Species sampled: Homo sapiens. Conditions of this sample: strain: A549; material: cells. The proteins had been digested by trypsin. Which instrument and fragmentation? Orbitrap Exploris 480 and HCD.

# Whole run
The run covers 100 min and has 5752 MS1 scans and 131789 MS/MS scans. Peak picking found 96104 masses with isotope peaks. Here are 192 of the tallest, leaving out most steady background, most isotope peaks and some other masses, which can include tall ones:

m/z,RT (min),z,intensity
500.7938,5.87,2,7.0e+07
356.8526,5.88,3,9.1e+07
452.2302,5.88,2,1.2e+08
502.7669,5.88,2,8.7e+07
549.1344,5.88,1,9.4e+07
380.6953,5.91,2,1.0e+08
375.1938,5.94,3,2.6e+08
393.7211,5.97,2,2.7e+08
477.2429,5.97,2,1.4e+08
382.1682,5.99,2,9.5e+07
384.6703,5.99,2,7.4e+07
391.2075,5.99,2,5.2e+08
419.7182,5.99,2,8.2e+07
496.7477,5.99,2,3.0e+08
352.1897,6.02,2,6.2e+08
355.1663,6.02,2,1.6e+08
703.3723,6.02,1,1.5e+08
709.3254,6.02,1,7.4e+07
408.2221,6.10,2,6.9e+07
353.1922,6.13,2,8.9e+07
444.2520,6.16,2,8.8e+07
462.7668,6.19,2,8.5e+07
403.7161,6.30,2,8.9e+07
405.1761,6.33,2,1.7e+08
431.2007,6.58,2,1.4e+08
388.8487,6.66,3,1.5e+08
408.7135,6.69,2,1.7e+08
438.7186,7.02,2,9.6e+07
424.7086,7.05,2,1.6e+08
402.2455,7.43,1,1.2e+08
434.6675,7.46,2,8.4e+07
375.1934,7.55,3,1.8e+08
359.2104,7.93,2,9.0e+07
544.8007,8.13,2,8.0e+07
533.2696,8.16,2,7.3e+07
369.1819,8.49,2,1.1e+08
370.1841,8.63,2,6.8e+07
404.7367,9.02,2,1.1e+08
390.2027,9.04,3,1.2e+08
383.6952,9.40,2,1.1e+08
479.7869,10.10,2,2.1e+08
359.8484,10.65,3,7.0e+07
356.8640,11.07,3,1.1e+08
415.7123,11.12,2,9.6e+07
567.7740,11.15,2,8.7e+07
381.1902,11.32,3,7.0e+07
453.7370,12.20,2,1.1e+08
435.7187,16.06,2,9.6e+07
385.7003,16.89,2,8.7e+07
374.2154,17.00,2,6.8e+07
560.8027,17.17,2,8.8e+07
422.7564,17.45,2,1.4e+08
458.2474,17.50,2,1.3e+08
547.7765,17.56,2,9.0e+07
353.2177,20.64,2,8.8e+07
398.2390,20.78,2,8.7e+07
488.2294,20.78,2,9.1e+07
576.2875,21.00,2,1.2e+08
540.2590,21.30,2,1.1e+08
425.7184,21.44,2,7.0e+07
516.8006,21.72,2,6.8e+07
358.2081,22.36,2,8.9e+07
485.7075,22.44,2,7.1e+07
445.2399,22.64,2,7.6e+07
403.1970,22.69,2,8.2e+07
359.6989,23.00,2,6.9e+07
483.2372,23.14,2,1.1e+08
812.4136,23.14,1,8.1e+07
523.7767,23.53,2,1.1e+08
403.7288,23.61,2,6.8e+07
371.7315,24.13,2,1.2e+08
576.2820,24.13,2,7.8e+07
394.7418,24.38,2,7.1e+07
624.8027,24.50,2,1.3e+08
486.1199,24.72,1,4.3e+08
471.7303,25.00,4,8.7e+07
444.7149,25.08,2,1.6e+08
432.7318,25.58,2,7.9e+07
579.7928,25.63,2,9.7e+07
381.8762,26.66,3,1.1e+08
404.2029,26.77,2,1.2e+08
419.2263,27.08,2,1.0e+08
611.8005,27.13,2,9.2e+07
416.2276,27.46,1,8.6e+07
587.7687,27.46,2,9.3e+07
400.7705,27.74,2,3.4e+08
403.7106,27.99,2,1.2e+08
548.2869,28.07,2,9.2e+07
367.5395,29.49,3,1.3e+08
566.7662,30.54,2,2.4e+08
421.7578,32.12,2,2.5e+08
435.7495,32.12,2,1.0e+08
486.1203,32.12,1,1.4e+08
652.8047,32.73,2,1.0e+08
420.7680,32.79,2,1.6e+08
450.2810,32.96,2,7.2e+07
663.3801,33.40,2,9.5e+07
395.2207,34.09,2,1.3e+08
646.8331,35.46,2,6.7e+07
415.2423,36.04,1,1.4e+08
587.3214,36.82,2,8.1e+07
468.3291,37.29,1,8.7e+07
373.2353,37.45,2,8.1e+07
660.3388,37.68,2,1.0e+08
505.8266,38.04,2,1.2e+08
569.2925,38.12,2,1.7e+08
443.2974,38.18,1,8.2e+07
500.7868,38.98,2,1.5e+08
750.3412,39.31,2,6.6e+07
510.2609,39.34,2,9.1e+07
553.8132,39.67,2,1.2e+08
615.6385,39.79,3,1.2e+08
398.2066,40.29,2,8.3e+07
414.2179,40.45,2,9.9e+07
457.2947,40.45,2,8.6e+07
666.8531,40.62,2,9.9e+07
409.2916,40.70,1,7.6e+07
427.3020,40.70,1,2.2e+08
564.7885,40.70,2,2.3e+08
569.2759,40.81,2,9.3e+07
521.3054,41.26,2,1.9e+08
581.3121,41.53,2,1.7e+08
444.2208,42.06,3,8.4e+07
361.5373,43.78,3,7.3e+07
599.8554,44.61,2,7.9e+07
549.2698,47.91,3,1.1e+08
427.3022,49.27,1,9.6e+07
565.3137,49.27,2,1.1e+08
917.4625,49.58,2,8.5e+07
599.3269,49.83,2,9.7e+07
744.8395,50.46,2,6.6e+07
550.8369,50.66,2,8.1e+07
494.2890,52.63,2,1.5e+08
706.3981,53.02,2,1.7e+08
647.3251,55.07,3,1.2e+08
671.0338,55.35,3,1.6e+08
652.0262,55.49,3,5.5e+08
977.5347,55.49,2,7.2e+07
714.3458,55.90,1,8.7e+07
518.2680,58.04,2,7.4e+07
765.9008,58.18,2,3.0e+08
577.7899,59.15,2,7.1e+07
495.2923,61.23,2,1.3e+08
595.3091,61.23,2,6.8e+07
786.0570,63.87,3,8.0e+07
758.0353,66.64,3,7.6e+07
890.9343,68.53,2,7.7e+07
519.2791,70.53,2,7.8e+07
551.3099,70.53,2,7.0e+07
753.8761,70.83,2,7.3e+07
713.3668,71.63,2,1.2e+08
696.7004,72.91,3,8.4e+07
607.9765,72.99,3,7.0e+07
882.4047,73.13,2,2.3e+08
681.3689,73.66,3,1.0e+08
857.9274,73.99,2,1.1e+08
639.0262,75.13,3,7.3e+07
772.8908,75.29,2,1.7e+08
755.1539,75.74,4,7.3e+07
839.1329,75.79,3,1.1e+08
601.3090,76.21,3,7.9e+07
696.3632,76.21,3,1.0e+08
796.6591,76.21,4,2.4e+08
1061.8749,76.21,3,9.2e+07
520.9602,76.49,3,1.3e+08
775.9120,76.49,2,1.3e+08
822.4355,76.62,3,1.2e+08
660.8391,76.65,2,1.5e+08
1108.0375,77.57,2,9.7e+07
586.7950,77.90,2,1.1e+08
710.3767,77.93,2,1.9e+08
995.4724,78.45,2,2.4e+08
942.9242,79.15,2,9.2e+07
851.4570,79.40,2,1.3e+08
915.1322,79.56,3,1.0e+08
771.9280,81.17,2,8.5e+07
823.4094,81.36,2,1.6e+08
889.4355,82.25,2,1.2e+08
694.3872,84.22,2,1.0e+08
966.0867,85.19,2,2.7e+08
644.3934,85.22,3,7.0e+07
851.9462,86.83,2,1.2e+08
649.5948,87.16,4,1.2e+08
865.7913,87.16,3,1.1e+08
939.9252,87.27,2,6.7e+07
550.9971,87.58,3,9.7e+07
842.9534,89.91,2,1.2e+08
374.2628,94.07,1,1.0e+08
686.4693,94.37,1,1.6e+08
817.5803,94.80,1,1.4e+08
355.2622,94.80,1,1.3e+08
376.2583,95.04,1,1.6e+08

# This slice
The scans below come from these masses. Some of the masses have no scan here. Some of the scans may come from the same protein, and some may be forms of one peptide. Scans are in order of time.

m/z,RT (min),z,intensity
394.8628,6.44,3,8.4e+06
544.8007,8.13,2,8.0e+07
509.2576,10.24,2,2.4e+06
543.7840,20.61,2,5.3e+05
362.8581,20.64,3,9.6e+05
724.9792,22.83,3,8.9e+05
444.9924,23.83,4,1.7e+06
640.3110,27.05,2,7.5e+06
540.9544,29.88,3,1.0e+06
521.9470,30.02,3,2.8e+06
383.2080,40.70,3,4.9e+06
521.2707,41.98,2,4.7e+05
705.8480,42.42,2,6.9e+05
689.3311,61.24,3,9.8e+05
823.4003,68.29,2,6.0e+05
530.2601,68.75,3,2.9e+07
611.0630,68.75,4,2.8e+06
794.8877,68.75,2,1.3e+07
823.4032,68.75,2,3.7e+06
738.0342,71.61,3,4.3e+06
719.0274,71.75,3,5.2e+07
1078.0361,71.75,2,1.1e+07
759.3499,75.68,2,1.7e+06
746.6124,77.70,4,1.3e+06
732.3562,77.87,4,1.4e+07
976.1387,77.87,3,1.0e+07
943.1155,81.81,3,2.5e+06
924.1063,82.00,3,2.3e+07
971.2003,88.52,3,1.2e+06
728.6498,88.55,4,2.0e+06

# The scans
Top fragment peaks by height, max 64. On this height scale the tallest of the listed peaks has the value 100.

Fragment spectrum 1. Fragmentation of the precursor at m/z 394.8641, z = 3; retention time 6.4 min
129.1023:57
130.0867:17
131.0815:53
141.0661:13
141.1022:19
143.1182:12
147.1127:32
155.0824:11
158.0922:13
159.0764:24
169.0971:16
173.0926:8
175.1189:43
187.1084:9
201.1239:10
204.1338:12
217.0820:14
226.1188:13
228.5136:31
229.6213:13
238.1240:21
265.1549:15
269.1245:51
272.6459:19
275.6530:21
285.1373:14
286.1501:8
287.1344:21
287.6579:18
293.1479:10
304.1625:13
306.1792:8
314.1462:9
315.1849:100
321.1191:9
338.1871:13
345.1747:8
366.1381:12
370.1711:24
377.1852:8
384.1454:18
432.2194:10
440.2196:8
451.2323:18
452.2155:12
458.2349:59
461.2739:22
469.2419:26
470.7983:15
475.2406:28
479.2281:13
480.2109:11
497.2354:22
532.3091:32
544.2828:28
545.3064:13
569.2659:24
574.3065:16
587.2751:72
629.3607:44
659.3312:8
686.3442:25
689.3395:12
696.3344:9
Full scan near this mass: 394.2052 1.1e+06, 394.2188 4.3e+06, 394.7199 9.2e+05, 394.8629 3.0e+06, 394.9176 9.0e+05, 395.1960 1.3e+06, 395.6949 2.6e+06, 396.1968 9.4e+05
Matched peaks: y1-NH3 = 158.09 | y1 = 175.12 | b2 = 226.12 | y2-H2O = 286.15 | y2-NH3 = 287.13 | y2 = 304.16 | a5 = 469.24 | y9 2+ = 479.23 | b5-NH3 = 480.21 | b5 = 497.24 | y6 = 686.34
Proposed peptides:
#1 QPSPSPSPTER, probable
From: Protein PML (PML, P29590)

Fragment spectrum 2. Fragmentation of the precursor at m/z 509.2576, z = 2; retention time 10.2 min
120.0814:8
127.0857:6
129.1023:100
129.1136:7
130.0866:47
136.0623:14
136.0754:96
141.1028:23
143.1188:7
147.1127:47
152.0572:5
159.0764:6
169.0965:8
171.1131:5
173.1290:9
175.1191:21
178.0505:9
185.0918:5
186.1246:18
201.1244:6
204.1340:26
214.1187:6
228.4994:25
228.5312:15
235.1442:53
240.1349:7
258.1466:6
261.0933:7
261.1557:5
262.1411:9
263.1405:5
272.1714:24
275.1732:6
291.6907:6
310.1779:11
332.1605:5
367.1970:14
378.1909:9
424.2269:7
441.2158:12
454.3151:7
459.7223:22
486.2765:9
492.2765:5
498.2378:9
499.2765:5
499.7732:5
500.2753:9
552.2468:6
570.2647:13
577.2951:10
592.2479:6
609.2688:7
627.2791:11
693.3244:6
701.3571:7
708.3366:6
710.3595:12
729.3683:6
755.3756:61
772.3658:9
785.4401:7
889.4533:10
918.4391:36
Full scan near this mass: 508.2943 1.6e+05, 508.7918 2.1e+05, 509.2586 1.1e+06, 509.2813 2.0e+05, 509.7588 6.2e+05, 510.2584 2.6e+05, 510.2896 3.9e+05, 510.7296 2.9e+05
Matched peaks: y1-H2O = 129.10 | y1-NH3 = 130.09 | imm Y = 136.08 | y1 = 147.11 | a2 = 235.14 | b2 = 263.14 | y2 = 310.18 | y5 2+ = 378.19 | y3 = 441.22 | y6 2+ = 459.72 | y4-H2O = 552.25 | y4 = 570.26 | b4 = 577.30 | YK[Carbamidomethyl]EM internal = 609.27 | b5 = 708.34 | y5 = 755.38 | y6 = 918.44
Proposed peptides:
#1 VYK[Carbamidomethyl]EMYK, uncertain
#2 VYKE[Carbamidomethyl]MYK, outside chance
From: Annexin A2 (ANXA2, P07355) (or a close relative), if the peptide is right

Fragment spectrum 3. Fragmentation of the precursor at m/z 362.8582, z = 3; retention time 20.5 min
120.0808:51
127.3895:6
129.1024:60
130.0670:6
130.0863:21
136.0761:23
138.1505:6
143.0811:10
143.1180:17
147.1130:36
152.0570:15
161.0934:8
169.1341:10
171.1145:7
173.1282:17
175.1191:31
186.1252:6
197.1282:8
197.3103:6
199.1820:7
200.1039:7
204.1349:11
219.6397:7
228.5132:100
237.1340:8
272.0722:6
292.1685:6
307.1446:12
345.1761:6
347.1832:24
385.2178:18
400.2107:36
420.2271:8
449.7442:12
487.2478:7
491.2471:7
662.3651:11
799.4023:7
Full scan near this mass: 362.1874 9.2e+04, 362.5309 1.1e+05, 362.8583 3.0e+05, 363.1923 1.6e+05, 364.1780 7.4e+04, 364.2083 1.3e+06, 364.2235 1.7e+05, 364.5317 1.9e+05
Matched peaks: y1-H2O = 129.10 | y1-NH3 = 130.09 | y1 = 147.11 | a2 = 161.09 | y2 = 307.14 | y6 2+ = 400.21 | y3 = 420.23 | y7 2+ = 449.74 | y5 = 662.37 | y6 = 799.40
Proposed peptides:
#1 STVHEILC[Carbamidomethyl]K, secure
From: Annexin A2 (ANXA2, P07355) (or a close relative)

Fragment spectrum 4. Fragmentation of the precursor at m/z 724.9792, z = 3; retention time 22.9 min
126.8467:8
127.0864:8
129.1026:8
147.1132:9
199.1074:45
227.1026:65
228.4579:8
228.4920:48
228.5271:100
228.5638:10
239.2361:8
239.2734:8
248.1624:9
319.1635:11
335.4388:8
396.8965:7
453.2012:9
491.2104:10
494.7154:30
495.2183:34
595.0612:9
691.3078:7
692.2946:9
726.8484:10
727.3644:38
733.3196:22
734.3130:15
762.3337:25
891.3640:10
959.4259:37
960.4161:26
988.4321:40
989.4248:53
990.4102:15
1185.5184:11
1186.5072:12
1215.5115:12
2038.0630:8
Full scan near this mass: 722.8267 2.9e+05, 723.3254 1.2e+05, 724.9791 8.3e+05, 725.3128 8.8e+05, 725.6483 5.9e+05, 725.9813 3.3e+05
Matched peaks: y1-H2O = 129.10 | y1 = 147.11 | b2-NH3 = 199.11 | y3 = 319.16 | EPEP internal = 453.20 | y5 = 491.21 | y10 2+ = 494.72 | y10 2+ iso1 = 495.22 | b6 = 733.32 | y8 = 762.33 | y9 = 891.36 | b8 = 959.43 | y10 = 988.43 | b10 = 1185.52
Proposed peptides:
#1 KSC[Carbamidomethyl]VEEPEPEPEAAEGDGDK, probable
From: Hepatoma-derived growth factor (HDGF, P51858)

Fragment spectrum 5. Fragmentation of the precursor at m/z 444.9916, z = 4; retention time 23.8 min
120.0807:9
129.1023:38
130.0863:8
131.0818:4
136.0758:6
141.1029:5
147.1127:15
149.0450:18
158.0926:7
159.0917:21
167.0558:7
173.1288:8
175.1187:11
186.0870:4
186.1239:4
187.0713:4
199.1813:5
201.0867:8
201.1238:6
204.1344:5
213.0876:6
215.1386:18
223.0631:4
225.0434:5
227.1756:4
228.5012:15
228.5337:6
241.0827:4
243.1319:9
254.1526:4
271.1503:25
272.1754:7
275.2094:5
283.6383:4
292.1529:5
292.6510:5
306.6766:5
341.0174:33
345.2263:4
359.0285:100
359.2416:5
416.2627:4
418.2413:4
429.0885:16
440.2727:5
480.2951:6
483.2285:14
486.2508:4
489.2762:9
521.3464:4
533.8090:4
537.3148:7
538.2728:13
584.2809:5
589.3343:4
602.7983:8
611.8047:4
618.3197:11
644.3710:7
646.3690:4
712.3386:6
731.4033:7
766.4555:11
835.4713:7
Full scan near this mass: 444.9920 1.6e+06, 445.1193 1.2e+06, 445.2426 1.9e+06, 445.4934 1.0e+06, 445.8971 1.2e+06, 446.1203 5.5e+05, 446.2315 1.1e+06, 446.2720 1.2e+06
Matched peaks: y1-H2O = 129.10 | y1-NH3 = 130.09 | y1 = 147.11 | imm W = 159.09 | b2 = 271.15 | b5-H2O 2+ = 283.64 | y7 2+ = 440.27 | y4 = 480.30 | b4 = 483.23 | b5 = 584.28 | b6 = 712.34 | y6 = 766.46
Proposed peptides:
#1 RNPDTQWITK[Carbamidomethyl]PVHK, uncertain
#2 RNPDTQWITKPVH[Carbamidomethyl]K, outside chance
From: Large ribosomal subunit protein eL15 (RPL15, P61313), if the peptide is right

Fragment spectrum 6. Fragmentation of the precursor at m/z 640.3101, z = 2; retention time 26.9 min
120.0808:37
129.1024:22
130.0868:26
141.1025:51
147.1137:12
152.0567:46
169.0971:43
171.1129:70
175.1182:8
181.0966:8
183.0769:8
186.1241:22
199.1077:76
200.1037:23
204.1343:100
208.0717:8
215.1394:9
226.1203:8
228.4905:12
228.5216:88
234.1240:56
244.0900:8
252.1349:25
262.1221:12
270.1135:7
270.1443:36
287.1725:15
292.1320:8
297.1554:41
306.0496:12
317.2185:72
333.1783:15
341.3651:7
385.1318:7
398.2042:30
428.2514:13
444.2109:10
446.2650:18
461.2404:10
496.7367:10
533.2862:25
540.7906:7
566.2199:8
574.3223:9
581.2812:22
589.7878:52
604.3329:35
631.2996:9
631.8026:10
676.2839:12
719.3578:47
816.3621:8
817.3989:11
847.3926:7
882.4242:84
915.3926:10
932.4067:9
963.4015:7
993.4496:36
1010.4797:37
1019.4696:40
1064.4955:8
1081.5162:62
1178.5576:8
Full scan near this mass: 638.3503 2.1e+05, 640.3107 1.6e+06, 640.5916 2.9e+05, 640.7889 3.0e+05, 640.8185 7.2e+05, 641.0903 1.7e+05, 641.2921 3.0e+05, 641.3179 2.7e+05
Matched peaks: none
Proposed peptides: no reliable match

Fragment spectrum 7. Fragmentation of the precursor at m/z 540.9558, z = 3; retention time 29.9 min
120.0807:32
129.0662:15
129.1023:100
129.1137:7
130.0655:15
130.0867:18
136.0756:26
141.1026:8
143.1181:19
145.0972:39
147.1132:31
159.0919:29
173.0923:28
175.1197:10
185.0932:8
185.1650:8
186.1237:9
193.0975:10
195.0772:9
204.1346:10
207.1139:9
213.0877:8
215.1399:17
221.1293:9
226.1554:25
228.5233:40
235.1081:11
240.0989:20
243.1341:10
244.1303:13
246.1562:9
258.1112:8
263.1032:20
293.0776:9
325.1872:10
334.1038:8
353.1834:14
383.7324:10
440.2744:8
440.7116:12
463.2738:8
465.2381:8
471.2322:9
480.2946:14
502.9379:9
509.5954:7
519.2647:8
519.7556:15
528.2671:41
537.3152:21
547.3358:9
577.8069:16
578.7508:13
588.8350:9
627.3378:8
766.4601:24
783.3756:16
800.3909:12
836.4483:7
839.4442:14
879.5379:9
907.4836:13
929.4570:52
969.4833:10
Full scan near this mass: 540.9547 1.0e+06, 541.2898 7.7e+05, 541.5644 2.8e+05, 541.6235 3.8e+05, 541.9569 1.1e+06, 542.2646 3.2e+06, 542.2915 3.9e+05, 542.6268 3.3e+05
Matched peaks: y1-H2O = 129.10 | y1-NH3 = 130.09 | y1 = 147.11 | imm W = 159.09 | b2-NH3 = 195.08 | y6 2+ = 383.73 | y7 2+ = 440.27 | y4 = 480.29 | y12 3+ = 502.94 | y9-NH3 2+ = 588.84 | y6 = 766.46 | y7 = 879.54
Proposed peptides:
#1 NPDTQWITK[Carbamidomethyl]PVHK, outside chance
#2 NPDTQWITKPVH[Carbamidomethyl]K, outside chance
From: Large ribosomal subunit protein eL15 (RPL15, P61313), if the peptide is right

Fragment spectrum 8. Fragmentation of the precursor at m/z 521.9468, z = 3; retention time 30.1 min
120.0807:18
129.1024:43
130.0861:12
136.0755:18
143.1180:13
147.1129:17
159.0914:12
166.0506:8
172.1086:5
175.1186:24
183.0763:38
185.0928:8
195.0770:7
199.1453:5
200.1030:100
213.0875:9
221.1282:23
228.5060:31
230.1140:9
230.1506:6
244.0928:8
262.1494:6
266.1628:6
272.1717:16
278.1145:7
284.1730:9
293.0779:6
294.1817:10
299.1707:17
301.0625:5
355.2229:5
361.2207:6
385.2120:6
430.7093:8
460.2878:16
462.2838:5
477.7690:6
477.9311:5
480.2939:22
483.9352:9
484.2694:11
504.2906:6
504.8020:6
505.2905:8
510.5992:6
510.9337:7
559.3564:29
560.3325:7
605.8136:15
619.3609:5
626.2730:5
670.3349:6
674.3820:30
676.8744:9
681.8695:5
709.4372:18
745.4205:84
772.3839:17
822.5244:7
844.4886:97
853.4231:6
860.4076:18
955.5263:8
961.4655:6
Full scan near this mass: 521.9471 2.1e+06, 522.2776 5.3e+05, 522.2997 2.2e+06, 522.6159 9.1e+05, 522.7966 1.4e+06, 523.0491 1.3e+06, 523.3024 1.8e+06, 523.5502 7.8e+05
Matched peaks: y1-H2O = 129.10 | y1-NH3 = 130.09 | y1 = 147.11 | imm W = 159.09 | b2-NH3 = 195.08 | y2-H2O = 266.16 | y2 = 284.17 | y6 2+ = 355.22 | y4-H2O = 462.28 | y4 = 480.29 | y12 3+ = 483.94 | y12 3+ iso1 = 484.27 | y8 2+ = 504.80 | y10 2+ = 619.36 | y11 2+ = 676.87 | y6 = 709.44 | y7 = 822.52
Proposed peptides:
#1 NPDTQWITKPVHK, probable
From: Large ribosomal subunit protein eL15 (RPL15, P61313)
Probably mixed in: AQVADVVVSR/2 at m/z 522.29, with y1 = 175.12 | b2 = 200.10 | b3 = 299.17 | y3 = 361.22 | y4 = 460.29 | y5 = 559.36 | y6 = 674.38 | y7 = 745.42 | y8 = 844.49

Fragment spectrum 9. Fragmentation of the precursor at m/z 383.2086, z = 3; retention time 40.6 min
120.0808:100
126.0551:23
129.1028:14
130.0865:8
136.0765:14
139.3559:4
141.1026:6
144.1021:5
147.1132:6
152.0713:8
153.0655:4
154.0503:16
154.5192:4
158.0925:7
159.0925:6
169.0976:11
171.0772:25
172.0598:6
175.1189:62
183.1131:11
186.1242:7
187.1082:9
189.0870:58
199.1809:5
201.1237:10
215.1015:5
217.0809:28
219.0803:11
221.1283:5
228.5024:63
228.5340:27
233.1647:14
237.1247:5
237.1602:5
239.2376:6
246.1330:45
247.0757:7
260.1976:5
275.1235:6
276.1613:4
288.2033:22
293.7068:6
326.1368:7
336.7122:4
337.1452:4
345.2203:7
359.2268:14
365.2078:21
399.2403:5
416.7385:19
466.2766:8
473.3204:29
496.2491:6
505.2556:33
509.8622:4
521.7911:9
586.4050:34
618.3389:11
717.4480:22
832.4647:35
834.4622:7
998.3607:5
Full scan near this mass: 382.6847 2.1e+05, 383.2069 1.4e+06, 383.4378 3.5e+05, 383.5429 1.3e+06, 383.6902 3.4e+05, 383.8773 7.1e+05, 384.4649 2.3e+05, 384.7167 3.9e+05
Matched peaks: y1-NH3 = 158.09 | y1 = 175.12 | a2 = 189.09 | b2 = 217.08 | y3 2+ = 237.16 | y2 = 288.20 | y4 2+ = 293.71 | y5 2+ = 359.23 | y6 2+ = 416.74 | y7 2+ = 466.28 | y3 = 473.32 | y8-H2O 2+ = 521.79 | y4 = 586.41 | y5 = 717.45 | y6 = 832.46
Proposed peptides:
#1 SEVDMLK[Carbamidomethyl]IR, favoured
From: Annexin A2 (ANXA2, P07355) (or a close relative), if the peptide is right

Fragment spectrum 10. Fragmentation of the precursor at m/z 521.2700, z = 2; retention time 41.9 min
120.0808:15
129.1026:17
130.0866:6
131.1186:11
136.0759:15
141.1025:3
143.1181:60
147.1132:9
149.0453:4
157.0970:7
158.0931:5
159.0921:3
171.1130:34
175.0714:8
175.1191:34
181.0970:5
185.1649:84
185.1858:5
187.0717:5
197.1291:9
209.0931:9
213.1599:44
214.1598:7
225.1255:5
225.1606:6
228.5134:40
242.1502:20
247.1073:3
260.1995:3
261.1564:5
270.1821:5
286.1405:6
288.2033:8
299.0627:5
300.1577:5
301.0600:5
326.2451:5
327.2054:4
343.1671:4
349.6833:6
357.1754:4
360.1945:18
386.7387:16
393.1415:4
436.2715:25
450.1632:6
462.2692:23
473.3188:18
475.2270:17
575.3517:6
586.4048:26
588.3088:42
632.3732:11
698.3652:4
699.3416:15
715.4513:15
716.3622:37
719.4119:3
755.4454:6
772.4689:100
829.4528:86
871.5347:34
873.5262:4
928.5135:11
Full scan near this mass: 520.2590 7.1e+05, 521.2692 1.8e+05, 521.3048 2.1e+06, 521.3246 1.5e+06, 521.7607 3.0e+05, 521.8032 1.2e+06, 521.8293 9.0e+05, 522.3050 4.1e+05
Matched peaks: a2 = 143.12 | y1-NH3 = 158.09 | b2 = 171.11 | y1 = 175.12 | y6-NH3 2+ = 286.14 | b3 = 300.16 | y3-H2O = 343.17 | b4 = 357.18 | y6 = 588.31
Proposed peptides:
#1 GLEGPGGLEGR, favoured
From: Protein turtle homolog B (IGSF9B, Q9UPX0), if the peptide is right

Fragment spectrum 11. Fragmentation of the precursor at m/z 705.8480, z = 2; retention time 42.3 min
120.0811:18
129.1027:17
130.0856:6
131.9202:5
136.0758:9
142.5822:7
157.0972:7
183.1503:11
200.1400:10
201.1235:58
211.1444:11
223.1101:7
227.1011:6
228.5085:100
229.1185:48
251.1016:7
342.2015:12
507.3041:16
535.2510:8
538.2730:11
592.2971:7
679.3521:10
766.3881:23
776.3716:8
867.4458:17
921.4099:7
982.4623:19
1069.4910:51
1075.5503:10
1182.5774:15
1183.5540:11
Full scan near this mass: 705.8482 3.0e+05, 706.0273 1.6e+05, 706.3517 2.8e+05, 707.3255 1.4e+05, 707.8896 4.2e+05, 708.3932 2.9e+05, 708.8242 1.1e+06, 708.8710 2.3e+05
Matched peaks: none
Proposed peptides: unassigned

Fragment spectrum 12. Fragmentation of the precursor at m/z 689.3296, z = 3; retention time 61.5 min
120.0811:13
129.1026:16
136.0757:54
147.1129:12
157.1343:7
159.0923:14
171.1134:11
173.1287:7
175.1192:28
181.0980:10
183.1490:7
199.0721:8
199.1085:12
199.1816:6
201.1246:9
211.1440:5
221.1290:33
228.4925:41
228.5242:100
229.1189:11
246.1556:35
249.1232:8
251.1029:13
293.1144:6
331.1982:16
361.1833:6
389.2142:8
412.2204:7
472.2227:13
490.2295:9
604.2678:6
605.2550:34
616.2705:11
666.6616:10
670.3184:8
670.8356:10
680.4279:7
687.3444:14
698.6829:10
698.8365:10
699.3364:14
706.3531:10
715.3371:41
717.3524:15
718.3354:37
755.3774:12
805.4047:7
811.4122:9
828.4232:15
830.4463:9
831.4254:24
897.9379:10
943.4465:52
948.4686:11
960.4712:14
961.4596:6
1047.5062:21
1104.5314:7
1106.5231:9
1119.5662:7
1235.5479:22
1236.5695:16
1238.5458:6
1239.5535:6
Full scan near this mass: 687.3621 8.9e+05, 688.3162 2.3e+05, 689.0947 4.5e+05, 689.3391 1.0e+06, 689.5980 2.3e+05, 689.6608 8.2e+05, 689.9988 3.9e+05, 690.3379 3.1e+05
Matched peaks: imm Y = 136.08 | y1 = 175.12 | y3 2+ = 181.10 | ID-CO internal = 201.12 | ID internal = 229.12 | y2 = 246.16 | YE internal = 293.11 | y3 = 361.18 | b4 = 472.22 | y4 = 490.23 | y5 = 605.26 | b6 = 616.27 | a7 = 687.34 | b7 = 715.34 | y12-NH3 2+ = 717.35 | y6 = 718.34 | b8 = 828.42 | y7 = 831.43 | b9 = 943.45 | y8 = 960.47 | b10 = 1106.52 | b11 = 1235.55 | y10 = 1238.55 | y10 iso1 = 1239.55
Proposed peptides:
#1 RAEDGSVIDYELIDQ[Deamidated]DAR, secure
From: Annexin A2 (ANXA2, P07355)

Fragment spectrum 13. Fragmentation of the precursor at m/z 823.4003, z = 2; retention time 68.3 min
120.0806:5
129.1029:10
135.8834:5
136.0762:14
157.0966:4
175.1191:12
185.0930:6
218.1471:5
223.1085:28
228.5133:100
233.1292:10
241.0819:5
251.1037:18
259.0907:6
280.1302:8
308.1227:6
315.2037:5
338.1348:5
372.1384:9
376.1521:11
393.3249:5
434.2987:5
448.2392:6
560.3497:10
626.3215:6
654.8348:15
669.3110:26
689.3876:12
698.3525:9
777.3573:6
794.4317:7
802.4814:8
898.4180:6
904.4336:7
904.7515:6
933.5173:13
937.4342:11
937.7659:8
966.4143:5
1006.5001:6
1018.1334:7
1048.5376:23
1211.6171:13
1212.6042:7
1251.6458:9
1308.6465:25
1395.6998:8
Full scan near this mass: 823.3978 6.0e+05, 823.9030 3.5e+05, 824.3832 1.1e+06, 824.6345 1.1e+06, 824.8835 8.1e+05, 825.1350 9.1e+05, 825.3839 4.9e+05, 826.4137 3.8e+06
Matched peaks: y1-H2O = 129.10 | imm Y = 136.08 | a2 = 223.11 | b2 = 251.10 | b3 = 338.13 | PYD internal = 376.15 | y10 2+ = 654.83 | y5 = 689.39 | y11 2+ = 698.35 | y6 = 802.48 | y7 = 933.52 | y8 = 1048.54 | y9 = 1211.62 | y10 = 1308.65 | y11 = 1395.70
Proposed peptides:
#1 SYSPYDMLE[Carbamidomethyl]SIRK, outside chance
#2 SYSPYDMLESIRK[Carbamidomethyl], outside chance
From: Annexin A2 (ANXA2, P07355) (or a close relative), if the peptide is right

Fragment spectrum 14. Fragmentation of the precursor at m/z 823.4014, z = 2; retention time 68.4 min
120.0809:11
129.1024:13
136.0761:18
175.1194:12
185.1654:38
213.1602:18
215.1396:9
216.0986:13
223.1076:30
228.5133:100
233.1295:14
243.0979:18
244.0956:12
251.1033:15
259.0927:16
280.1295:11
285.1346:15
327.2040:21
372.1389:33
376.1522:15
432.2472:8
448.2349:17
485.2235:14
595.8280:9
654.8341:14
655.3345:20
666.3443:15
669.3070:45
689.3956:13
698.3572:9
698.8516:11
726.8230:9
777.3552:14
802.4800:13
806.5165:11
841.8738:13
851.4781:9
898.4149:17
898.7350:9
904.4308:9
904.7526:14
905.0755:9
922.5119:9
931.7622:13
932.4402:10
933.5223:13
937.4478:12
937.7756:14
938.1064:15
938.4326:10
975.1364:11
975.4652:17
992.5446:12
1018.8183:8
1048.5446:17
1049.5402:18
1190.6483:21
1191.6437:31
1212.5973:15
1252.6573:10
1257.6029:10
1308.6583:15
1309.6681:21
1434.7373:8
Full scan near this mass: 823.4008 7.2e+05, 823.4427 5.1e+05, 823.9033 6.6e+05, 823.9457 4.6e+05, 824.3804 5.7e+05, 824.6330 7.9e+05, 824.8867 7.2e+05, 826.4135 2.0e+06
Matched peaks: y1-H2O = 129.10 | imm Y = 136.08 | a2 = 223.11 | b2 = 251.10 | y10 2+ = 654.83 | y10 2+ iso1 = 655.33 | y5 = 689.40 | y11 2+ = 698.36 | y6 = 802.48 | y7 = 933.52 | y8 = 1048.54 | y8 iso1 = 1049.54 | y10 = 1308.66 | y10 iso1 = 1309.67
Proposed peptides:
#1 SYSPYDMLE[Carbamidomethyl]SIRK, outside chance
From: Annexin A2 (ANXA2, P07355) (or a close relative), if the peptide is right

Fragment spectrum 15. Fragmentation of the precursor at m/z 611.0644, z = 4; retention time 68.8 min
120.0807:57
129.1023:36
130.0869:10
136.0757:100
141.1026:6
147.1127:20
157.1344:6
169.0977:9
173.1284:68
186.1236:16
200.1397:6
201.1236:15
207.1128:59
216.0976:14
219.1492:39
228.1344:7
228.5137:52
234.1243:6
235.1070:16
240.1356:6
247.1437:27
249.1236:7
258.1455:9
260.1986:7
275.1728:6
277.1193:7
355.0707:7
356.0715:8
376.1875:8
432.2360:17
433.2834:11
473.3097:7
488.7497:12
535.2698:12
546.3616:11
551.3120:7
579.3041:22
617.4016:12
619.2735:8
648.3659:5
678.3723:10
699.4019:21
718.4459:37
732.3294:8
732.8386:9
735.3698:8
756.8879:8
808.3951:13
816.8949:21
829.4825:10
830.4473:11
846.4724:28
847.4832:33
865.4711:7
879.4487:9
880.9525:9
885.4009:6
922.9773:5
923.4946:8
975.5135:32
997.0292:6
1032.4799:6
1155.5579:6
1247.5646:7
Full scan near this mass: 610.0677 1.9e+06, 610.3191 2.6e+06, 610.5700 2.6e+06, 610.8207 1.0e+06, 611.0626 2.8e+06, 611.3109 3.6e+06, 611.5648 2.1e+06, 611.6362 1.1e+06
Matched peaks: imm F = 120.08 | y1-H2O = 129.10 | y1-NH3 = 130.09 | imm Y = 136.08 | y1 = 147.11 | a2 = 207.11 | b2 = 235.11 | y3 = 433.28 | y4 = 546.36 | y5 = 617.40 | y12-H2O 2+ = 678.37 | y6 = 718.45 | b13-H2O 2+ = 732.33 | y7-H2O = 829.48 | y7-NH3 = 830.45 | y7 = 847.48 | y15 2+ = 865.47 | y16 2+ = 922.98
Proposed peptides:
#1 AYTNFDAERDALNIETAIK[Carbamidomethyl]TK, uncertain
From: Annexin A2 (ANXA2, P07355) (or a close relative), if the peptide is right

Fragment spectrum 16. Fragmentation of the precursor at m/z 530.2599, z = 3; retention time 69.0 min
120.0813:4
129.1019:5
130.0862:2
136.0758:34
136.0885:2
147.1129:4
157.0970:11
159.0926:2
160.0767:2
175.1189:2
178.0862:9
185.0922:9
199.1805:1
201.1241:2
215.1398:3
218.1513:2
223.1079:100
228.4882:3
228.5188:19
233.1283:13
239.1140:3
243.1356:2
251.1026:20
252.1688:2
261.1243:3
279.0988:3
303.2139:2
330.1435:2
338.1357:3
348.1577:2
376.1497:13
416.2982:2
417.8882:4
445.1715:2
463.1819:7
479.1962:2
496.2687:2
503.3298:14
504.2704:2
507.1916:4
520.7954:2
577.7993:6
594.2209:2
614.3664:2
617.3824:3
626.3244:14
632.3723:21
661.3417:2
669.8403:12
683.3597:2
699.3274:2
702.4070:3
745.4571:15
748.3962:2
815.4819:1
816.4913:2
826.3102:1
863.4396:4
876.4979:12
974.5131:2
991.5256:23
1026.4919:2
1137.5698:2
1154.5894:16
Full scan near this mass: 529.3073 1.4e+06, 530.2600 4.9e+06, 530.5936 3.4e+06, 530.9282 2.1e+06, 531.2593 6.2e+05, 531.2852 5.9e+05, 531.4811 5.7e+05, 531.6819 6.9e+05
Matched peaks: y1-H2O = 129.10 | y1-NH3 = 130.09 | imm Y = 136.08 | y1 = 147.11 | SP-CO internal = 157.10 | SP internal = 185.09 | SI internal = 201.12 | LE-CO internal = 215.14 | a2 = 223.11 | PY-CO internal = 233.13 | LE internal = 243.14 | b2 = 251.10 | y4 2+ = 252.17 | PY internal = 261.12 | YD internal = 279.10 | y2 = 303.21 | YSP-H2O internal = 330.14 | b3 = 338.14 | YSP internal = 348.16 | PYD internal = 376.15 | y3 = 416.30 | y10 3+ = 417.89 | SPYD internal = 463.18 | y8 2+ = 496.27 | y4 = 503.33 | PYDM internal = 507.19 | y9 2+ = 577.80 | y5-H2O = 614.37 | y10 2+ = 626.32 | y5 = 632.37 | y11 2+ = 669.84 | y6 = 745.46 | b7-H2O = 826.31 | y7 = 876.50 | y8 = 991.53 | y9-NH3 = 1137.57 | y9 = 1154.59
Proposed peptides:
#1 SYSPYDMLESIRK, secure
From: Annexin A2 (ANXA2, P07355) (or a close relative)

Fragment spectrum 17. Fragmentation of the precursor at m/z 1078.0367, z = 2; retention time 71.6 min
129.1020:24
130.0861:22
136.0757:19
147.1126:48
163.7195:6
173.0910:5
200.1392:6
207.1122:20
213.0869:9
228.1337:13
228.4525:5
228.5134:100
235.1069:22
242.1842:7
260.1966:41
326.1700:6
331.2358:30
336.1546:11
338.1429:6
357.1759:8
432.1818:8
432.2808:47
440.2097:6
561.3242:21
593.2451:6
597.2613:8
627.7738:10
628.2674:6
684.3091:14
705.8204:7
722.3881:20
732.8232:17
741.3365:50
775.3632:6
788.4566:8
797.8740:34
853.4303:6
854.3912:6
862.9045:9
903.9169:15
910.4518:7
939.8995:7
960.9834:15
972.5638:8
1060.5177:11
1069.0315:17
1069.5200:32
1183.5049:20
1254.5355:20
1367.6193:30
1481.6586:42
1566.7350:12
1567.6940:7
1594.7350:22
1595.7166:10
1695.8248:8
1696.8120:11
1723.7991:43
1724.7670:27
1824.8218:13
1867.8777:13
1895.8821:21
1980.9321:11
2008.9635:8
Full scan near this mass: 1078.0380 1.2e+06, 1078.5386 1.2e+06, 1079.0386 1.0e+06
Matched peaks: y1-H2O = 129.10 | y1-NH3 = 130.09 | imm Y = 136.08 | y1 = 147.11 | TA internal = 173.09 | LN-CO internal = 200.14 | a2 = 207.11 | LN internal = 228.13 | b2 = 235.11 | y2-H2O = 242.18 | y2 = 260.20 | y3 = 331.24 | b3 = 336.15 | NIE internal = 357.18 | b4-H2O = 432.18 | y4 = 432.28 | y5 = 561.32 | b5 = 597.26 | b11 2+ = 627.77 | b12 2+ = 684.31 | y13 2+ = 722.39 | b13-NH3 2+ = 732.82 | b13 2+ = 741.34 | y7 = 788.46 | b14 2+ = 797.87 | y15 2+ = 853.43 | b16-H2O 2+ = 903.92 | y16 2+ = 910.45 | y17 2+ = 960.98 | y9 = 972.56 | prec-H2O 2+ = 1069.03 | prec-NH3 2+ = 1069.52 | b10 = 1183.50 | b11 = 1254.54 | b12 = 1367.62 | b13 = 1481.66 | b14 = 1594.74 | b15 = 1723.80 | b16 = 1824.82 | a17 = 1867.88 | b17 = 1895.88 | b18 = 2008.96
Proposed peptides:
#1 AYTNFDAERDALNIETAIK, secure
From: Annexin A2 (ANXA2, P07355) (or a close relative)

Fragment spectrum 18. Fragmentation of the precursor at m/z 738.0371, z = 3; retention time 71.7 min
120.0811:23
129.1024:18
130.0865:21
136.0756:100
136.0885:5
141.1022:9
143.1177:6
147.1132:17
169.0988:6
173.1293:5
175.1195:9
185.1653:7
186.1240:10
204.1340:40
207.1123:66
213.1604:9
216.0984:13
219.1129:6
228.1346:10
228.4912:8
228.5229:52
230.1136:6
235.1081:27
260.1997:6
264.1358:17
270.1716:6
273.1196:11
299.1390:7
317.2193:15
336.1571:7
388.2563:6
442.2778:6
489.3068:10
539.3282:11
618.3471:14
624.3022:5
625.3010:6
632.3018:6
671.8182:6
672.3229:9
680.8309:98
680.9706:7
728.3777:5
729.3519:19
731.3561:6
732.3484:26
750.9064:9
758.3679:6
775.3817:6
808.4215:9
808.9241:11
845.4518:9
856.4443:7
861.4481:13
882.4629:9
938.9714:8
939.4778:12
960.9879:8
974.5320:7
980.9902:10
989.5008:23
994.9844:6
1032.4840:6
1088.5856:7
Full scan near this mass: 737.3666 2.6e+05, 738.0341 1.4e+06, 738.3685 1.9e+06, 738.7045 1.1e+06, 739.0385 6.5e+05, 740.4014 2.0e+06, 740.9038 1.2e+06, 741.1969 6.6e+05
Matched peaks: none
Proposed peptides: not identified

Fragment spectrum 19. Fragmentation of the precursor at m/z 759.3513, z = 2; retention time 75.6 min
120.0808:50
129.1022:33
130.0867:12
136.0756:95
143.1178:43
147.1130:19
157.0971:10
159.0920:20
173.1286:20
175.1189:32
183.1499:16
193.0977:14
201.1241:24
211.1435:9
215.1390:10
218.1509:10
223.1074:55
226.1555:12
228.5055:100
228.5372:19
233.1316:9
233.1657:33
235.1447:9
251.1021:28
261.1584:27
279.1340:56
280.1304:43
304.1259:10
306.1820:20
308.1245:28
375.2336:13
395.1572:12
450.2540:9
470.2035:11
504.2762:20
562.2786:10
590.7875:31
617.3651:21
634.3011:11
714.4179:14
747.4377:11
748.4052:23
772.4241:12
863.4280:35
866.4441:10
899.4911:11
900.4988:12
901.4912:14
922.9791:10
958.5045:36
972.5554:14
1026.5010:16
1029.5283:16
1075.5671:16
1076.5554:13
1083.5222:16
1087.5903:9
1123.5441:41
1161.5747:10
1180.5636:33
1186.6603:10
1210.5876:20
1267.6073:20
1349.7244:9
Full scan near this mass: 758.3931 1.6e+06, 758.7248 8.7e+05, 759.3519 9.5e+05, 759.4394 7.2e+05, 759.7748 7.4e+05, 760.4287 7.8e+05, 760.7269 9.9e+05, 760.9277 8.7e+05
Matched peaks: none
Proposed peptides: none found

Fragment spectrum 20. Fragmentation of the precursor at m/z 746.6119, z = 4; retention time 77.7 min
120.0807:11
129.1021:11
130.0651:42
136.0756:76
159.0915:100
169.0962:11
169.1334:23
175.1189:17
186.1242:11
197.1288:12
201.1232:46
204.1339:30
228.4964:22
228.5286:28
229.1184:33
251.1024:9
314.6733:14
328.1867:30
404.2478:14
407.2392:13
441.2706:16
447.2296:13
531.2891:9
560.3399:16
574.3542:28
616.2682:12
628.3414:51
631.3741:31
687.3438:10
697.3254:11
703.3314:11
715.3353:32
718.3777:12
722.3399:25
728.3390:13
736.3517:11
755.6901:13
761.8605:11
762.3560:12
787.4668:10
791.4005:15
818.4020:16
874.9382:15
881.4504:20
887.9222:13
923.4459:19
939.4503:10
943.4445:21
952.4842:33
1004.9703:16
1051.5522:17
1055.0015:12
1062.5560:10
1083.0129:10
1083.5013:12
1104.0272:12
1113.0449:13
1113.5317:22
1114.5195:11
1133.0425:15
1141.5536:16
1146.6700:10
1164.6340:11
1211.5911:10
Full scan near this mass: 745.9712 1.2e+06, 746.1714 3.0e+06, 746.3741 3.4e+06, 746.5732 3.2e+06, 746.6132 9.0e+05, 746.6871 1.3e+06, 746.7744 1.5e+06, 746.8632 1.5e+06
Matched peaks: none
Proposed peptides: no peptide assigned

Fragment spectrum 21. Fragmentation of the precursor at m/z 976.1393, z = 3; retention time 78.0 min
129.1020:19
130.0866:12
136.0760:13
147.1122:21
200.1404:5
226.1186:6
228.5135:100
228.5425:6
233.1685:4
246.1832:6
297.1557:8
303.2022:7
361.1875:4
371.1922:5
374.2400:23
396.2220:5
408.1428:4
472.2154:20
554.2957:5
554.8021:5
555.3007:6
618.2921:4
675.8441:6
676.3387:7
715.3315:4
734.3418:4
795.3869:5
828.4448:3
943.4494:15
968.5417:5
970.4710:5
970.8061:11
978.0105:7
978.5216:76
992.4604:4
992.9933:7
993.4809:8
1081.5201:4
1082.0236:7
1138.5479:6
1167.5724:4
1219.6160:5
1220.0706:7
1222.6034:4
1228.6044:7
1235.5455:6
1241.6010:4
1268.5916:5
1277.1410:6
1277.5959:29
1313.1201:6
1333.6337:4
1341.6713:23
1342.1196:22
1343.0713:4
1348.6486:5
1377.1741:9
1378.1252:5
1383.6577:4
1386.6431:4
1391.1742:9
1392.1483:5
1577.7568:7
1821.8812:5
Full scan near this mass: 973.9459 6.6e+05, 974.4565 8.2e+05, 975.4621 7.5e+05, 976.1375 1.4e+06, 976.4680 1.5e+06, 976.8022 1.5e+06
Compared with scan 12, this peptide measures about 860.43 Da heavier. The peaks in common include scan 12's b4, b7, b9 and b11.
Matched peaks: y1-H2O = 129.10 | y1-NH3 = 130.09 | imm Y = 136.08 | y1 = 147.11 | y2 = 246.18 | y3 = 303.20 | y4 = 374.24 | DYE internal = 408.14 | b4 = 472.22 | y10 2+ = 554.30 | y10 2+ iso1 = 554.80 | y10 2+ iso2 = 555.30 | b11 2+ = 618.29 | y12 2+ = 675.84 | b7 = 715.33 | b9 = 943.45 | prec-NH3 3+ = 970.47 | prec-NH3 3+ iso1 = 970.81 | b19 2+ = 1081.52 | b19 2+ iso1 = 1082.02 | y11 = 1222.60 | b11 = 1235.55 | b22-NH3 2+ = 1268.59 | y12-NH3 = 1333.63 | b12 = 1348.65
Proposed peptides:
#1 RAEDGSVIDYELIDQDARDLYDAGVK, secure
From: Annexin A2 (ANXA2, P07355)

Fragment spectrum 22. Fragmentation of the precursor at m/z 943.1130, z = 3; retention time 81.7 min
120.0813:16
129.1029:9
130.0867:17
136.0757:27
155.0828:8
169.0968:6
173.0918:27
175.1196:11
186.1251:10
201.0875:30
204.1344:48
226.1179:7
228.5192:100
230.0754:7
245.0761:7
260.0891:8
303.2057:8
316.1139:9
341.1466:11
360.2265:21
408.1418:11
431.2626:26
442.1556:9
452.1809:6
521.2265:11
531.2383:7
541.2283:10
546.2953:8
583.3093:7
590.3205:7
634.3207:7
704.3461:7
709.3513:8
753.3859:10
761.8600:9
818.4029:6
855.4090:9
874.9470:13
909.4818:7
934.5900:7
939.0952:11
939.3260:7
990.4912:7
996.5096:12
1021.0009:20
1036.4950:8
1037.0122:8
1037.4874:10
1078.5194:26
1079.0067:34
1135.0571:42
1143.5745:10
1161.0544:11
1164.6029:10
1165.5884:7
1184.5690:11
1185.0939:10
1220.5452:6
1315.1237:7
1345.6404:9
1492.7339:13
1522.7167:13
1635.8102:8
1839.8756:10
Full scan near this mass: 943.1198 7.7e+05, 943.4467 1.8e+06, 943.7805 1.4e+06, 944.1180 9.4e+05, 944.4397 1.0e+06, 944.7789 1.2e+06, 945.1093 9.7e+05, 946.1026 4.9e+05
Matched peaks: none
Proposed peptides: not identified

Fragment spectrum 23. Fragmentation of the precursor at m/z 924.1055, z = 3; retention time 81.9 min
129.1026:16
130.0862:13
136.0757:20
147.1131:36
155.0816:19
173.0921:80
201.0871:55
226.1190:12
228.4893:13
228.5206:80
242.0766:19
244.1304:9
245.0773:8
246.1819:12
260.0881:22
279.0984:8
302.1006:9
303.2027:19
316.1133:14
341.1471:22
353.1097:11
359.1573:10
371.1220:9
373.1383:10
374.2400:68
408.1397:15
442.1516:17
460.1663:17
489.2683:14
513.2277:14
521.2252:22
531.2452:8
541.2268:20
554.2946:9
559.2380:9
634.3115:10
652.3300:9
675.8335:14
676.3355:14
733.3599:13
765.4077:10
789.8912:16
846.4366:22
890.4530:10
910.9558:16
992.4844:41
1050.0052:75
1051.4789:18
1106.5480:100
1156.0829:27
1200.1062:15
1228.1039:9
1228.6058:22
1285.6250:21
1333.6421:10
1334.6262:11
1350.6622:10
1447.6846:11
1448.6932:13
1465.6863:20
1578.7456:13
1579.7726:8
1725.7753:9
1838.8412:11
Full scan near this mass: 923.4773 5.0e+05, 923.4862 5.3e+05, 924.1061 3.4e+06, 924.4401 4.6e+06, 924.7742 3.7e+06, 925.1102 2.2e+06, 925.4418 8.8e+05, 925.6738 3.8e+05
Against scan 21, this peptide measures about 156.10 Da lighter. Recurring here: that scan's y1, y2, y3, y4, y10 2+ and y12 2+. Shifted by that mass: scan 21's b4 to 316.11 (b3 here), b7 to 559.24 (b6 here).
Matched peaks: y1-H2O = 129.10 | y1-NH3 = 130.09 | imm Y = 136.08 | y1 = 147.11 | a2 = 173.09 | b2 = 201.09 | GSV-H2O internal = 226.12 | DGS-H2O internal = 242.08 | GSV internal = 244.13 | ED internal = 245.08 | y2 = 246.18 | DGS internal = 260.09 | DY internal = 279.10 | EDG internal = 302.10 | y3 = 303.20 | b3 = 316.11 | DGSV internal = 359.16 | b4 = 373.14 | y4 = 374.24 | DYE internal = 408.14 | b5-H2O = 442.15 | b5 = 460.17 | y5 = 489.27 | IDYE internal = 521.23 | a6 = 531.25 | b6-H2O = 541.23 | y10 2+ = 554.29 | b6 = 559.24 | y6-H2O = 634.31 | y6 = 652.33 | y12 2+ = 675.83 | y12 2+ iso1 = 676.34 | y13 2+ = 733.36 | y7 = 765.41 | y14 2+ = 789.89 | y15 2+ = 846.44 | y16 2+ = 910.96 | y17 2+ = 992.48 | y18 2+ = 1050.01 | b19-NH3 2+ = 1051.48 | y19 2+ = 1106.55 | y20 2+ = 1156.08 | y22 2+ = 1228.10 | y22 2+ iso1 = 1228.61 | y23 2+ = 1285.63 | y12-NH3 = 1333.64 | y12 = 1350.66 | y13-H2O = 1447.68 | y13-H2O iso1 = 1448.69 | y13 = 1465.69
Proposed peptides:
#1 AEDGSVIDYELIDQDARDLYDAGVK, secure
From: Annexin A2 (ANXA2, P07355)

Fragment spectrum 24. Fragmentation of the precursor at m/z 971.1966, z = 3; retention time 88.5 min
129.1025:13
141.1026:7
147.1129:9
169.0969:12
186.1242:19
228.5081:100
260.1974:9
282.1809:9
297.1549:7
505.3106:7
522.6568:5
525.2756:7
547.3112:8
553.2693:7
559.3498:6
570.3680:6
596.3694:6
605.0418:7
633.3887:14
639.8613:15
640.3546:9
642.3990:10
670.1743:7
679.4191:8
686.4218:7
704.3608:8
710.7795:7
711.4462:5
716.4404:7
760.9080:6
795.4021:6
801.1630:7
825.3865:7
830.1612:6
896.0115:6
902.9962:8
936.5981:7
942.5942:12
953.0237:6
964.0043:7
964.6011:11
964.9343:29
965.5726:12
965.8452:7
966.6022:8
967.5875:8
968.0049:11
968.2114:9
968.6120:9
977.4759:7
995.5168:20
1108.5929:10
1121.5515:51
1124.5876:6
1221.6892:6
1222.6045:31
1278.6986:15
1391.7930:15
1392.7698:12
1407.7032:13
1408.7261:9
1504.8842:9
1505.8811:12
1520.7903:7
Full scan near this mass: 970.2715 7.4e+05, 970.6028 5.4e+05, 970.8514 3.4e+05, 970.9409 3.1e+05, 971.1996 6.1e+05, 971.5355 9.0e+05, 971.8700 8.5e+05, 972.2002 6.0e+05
Matched peaks: y1-H2O = 129.10 | y1 = 147.11 | y2 = 260.20 | PAQ internal = 297.15 | a6 = 525.28 | y5 = 547.31 | b6 = 553.27 | b13 2+ = 639.86 | y12 2+ = 704.36 | y13 2+ = 760.91 | b8 = 795.40 | y7 = 825.39 | b17 2+ = 896.01 | b10 = 995.52 | b11 = 1108.59 | y10 = 1121.55 | b12 = 1221.69 | y11 = 1222.60 | b13 = 1278.70 | b14 = 1391.79 | y12 = 1407.70 | b15 = 1504.88 | b15 iso1 = 1505.88 | y13 = 1520.79
Proposed peptides:
#1 SALSGHLETVILGLLK[Carbamidomethyl]TPAQYDASELK, probable
From: Annexin A2 (ANXA2, P07355) (or a close relative)

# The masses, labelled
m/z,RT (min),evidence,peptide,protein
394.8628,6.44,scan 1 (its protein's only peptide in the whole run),QPSPSPSPTER,PML (rests on one peptide)
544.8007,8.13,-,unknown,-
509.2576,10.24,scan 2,VYK[Carbamidomethyl]EMYK (uncertain),"ANXA2 (or a close relative), if the peptide is right"
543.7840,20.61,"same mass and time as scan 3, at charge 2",STVHEILC[Carbamidomethyl]K,ANXA2 (or a close relative)
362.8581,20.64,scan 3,STVHEILC[Carbamidomethyl]K,ANXA2 (or a close relative)
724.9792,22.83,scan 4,KSC[Carbamidomethyl]VEEPEPEPEAAEGDGDK,HDGF
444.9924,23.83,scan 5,RNPDTQWITK[Carbamidomethyl]PVHK (only a guess),"RPL15, if the peptide is right"
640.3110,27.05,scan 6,unknown,-
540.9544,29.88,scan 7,NPDTQWITK[Carbamidomethyl]PVHK (only a guess),"RPL15, if the peptide is right"
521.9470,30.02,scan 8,NPDTQWITKPVHK,RPL15
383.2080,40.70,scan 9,SEVDMLK[Carbamidomethyl]IR (uncertain),"ANXA2 (or a close relative), if the peptide is right"
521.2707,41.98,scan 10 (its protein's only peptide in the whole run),GLEGPGGLEGR (uncertain),"IGSF9B, if the peptide is right (rests on one peptide)"
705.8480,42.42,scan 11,unknown,-
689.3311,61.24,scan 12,RAEDGSVIDYELIDQ[Deamidated]DAR,ANXA2
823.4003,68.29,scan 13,SYSPYDMLE[Carbamidomethyl]SIRK (only a guess),"ANXA2 (or a close relative), if the peptide is right"
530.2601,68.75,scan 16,SYSPYDMLESIRK,ANXA2 (or a close relative)
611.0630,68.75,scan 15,AYTNFDAERDALNIETAIK[Carbamidomethyl]TK (only a guess),"ANXA2 (or a close relative), if the peptide is right"
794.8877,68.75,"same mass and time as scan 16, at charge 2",SYSPYDMLESIRK,ANXA2 (or a close relative)
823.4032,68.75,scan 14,SYSPYDMLE[Carbamidomethyl]SIRK (only a guess),"ANXA2 (or a close relative), if the peptide is right"
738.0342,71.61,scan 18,unknown,-
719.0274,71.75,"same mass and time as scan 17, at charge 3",AYTNFDAERDALNIETAIK,ANXA2 (or a close relative)
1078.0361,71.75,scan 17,AYTNFDAERDALNIETAIK,ANXA2 (or a close relative)
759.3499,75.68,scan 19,unknown,-
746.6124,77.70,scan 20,unknown,-
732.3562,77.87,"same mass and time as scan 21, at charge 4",RAEDGSVIDYELIDQDARDLYDAGVK,ANXA2
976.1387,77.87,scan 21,RAEDGSVIDYELIDQDARDLYDAGVK,ANXA2
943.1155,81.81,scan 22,unknown,-
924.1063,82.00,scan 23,AEDGSVIDYELIDQDARDLYDAGVK,ANXA2
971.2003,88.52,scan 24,SALSGHLETVILGLLK[Carbamidomethyl]TPAQYDASELK,ANXA2 (or a close relative)
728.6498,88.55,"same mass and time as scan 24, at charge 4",SALSGHLETVILGLLK[Carbamidomethyl]TPAQYDASELK,ANXA2 (or a close relative)

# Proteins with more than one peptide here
- Scans 3, 12, 16, 17, 21, 23 and 24: 7 peptides of Annexin A2 (ANXA2, P07355). These scans cover residues 2-10, 29-47, 89-115, 179-204 and 234-246 of its 339 residues. 4 of the peptides could also come from a close relative. Scans 2, 9, 13, 14 and 15 may belong here too.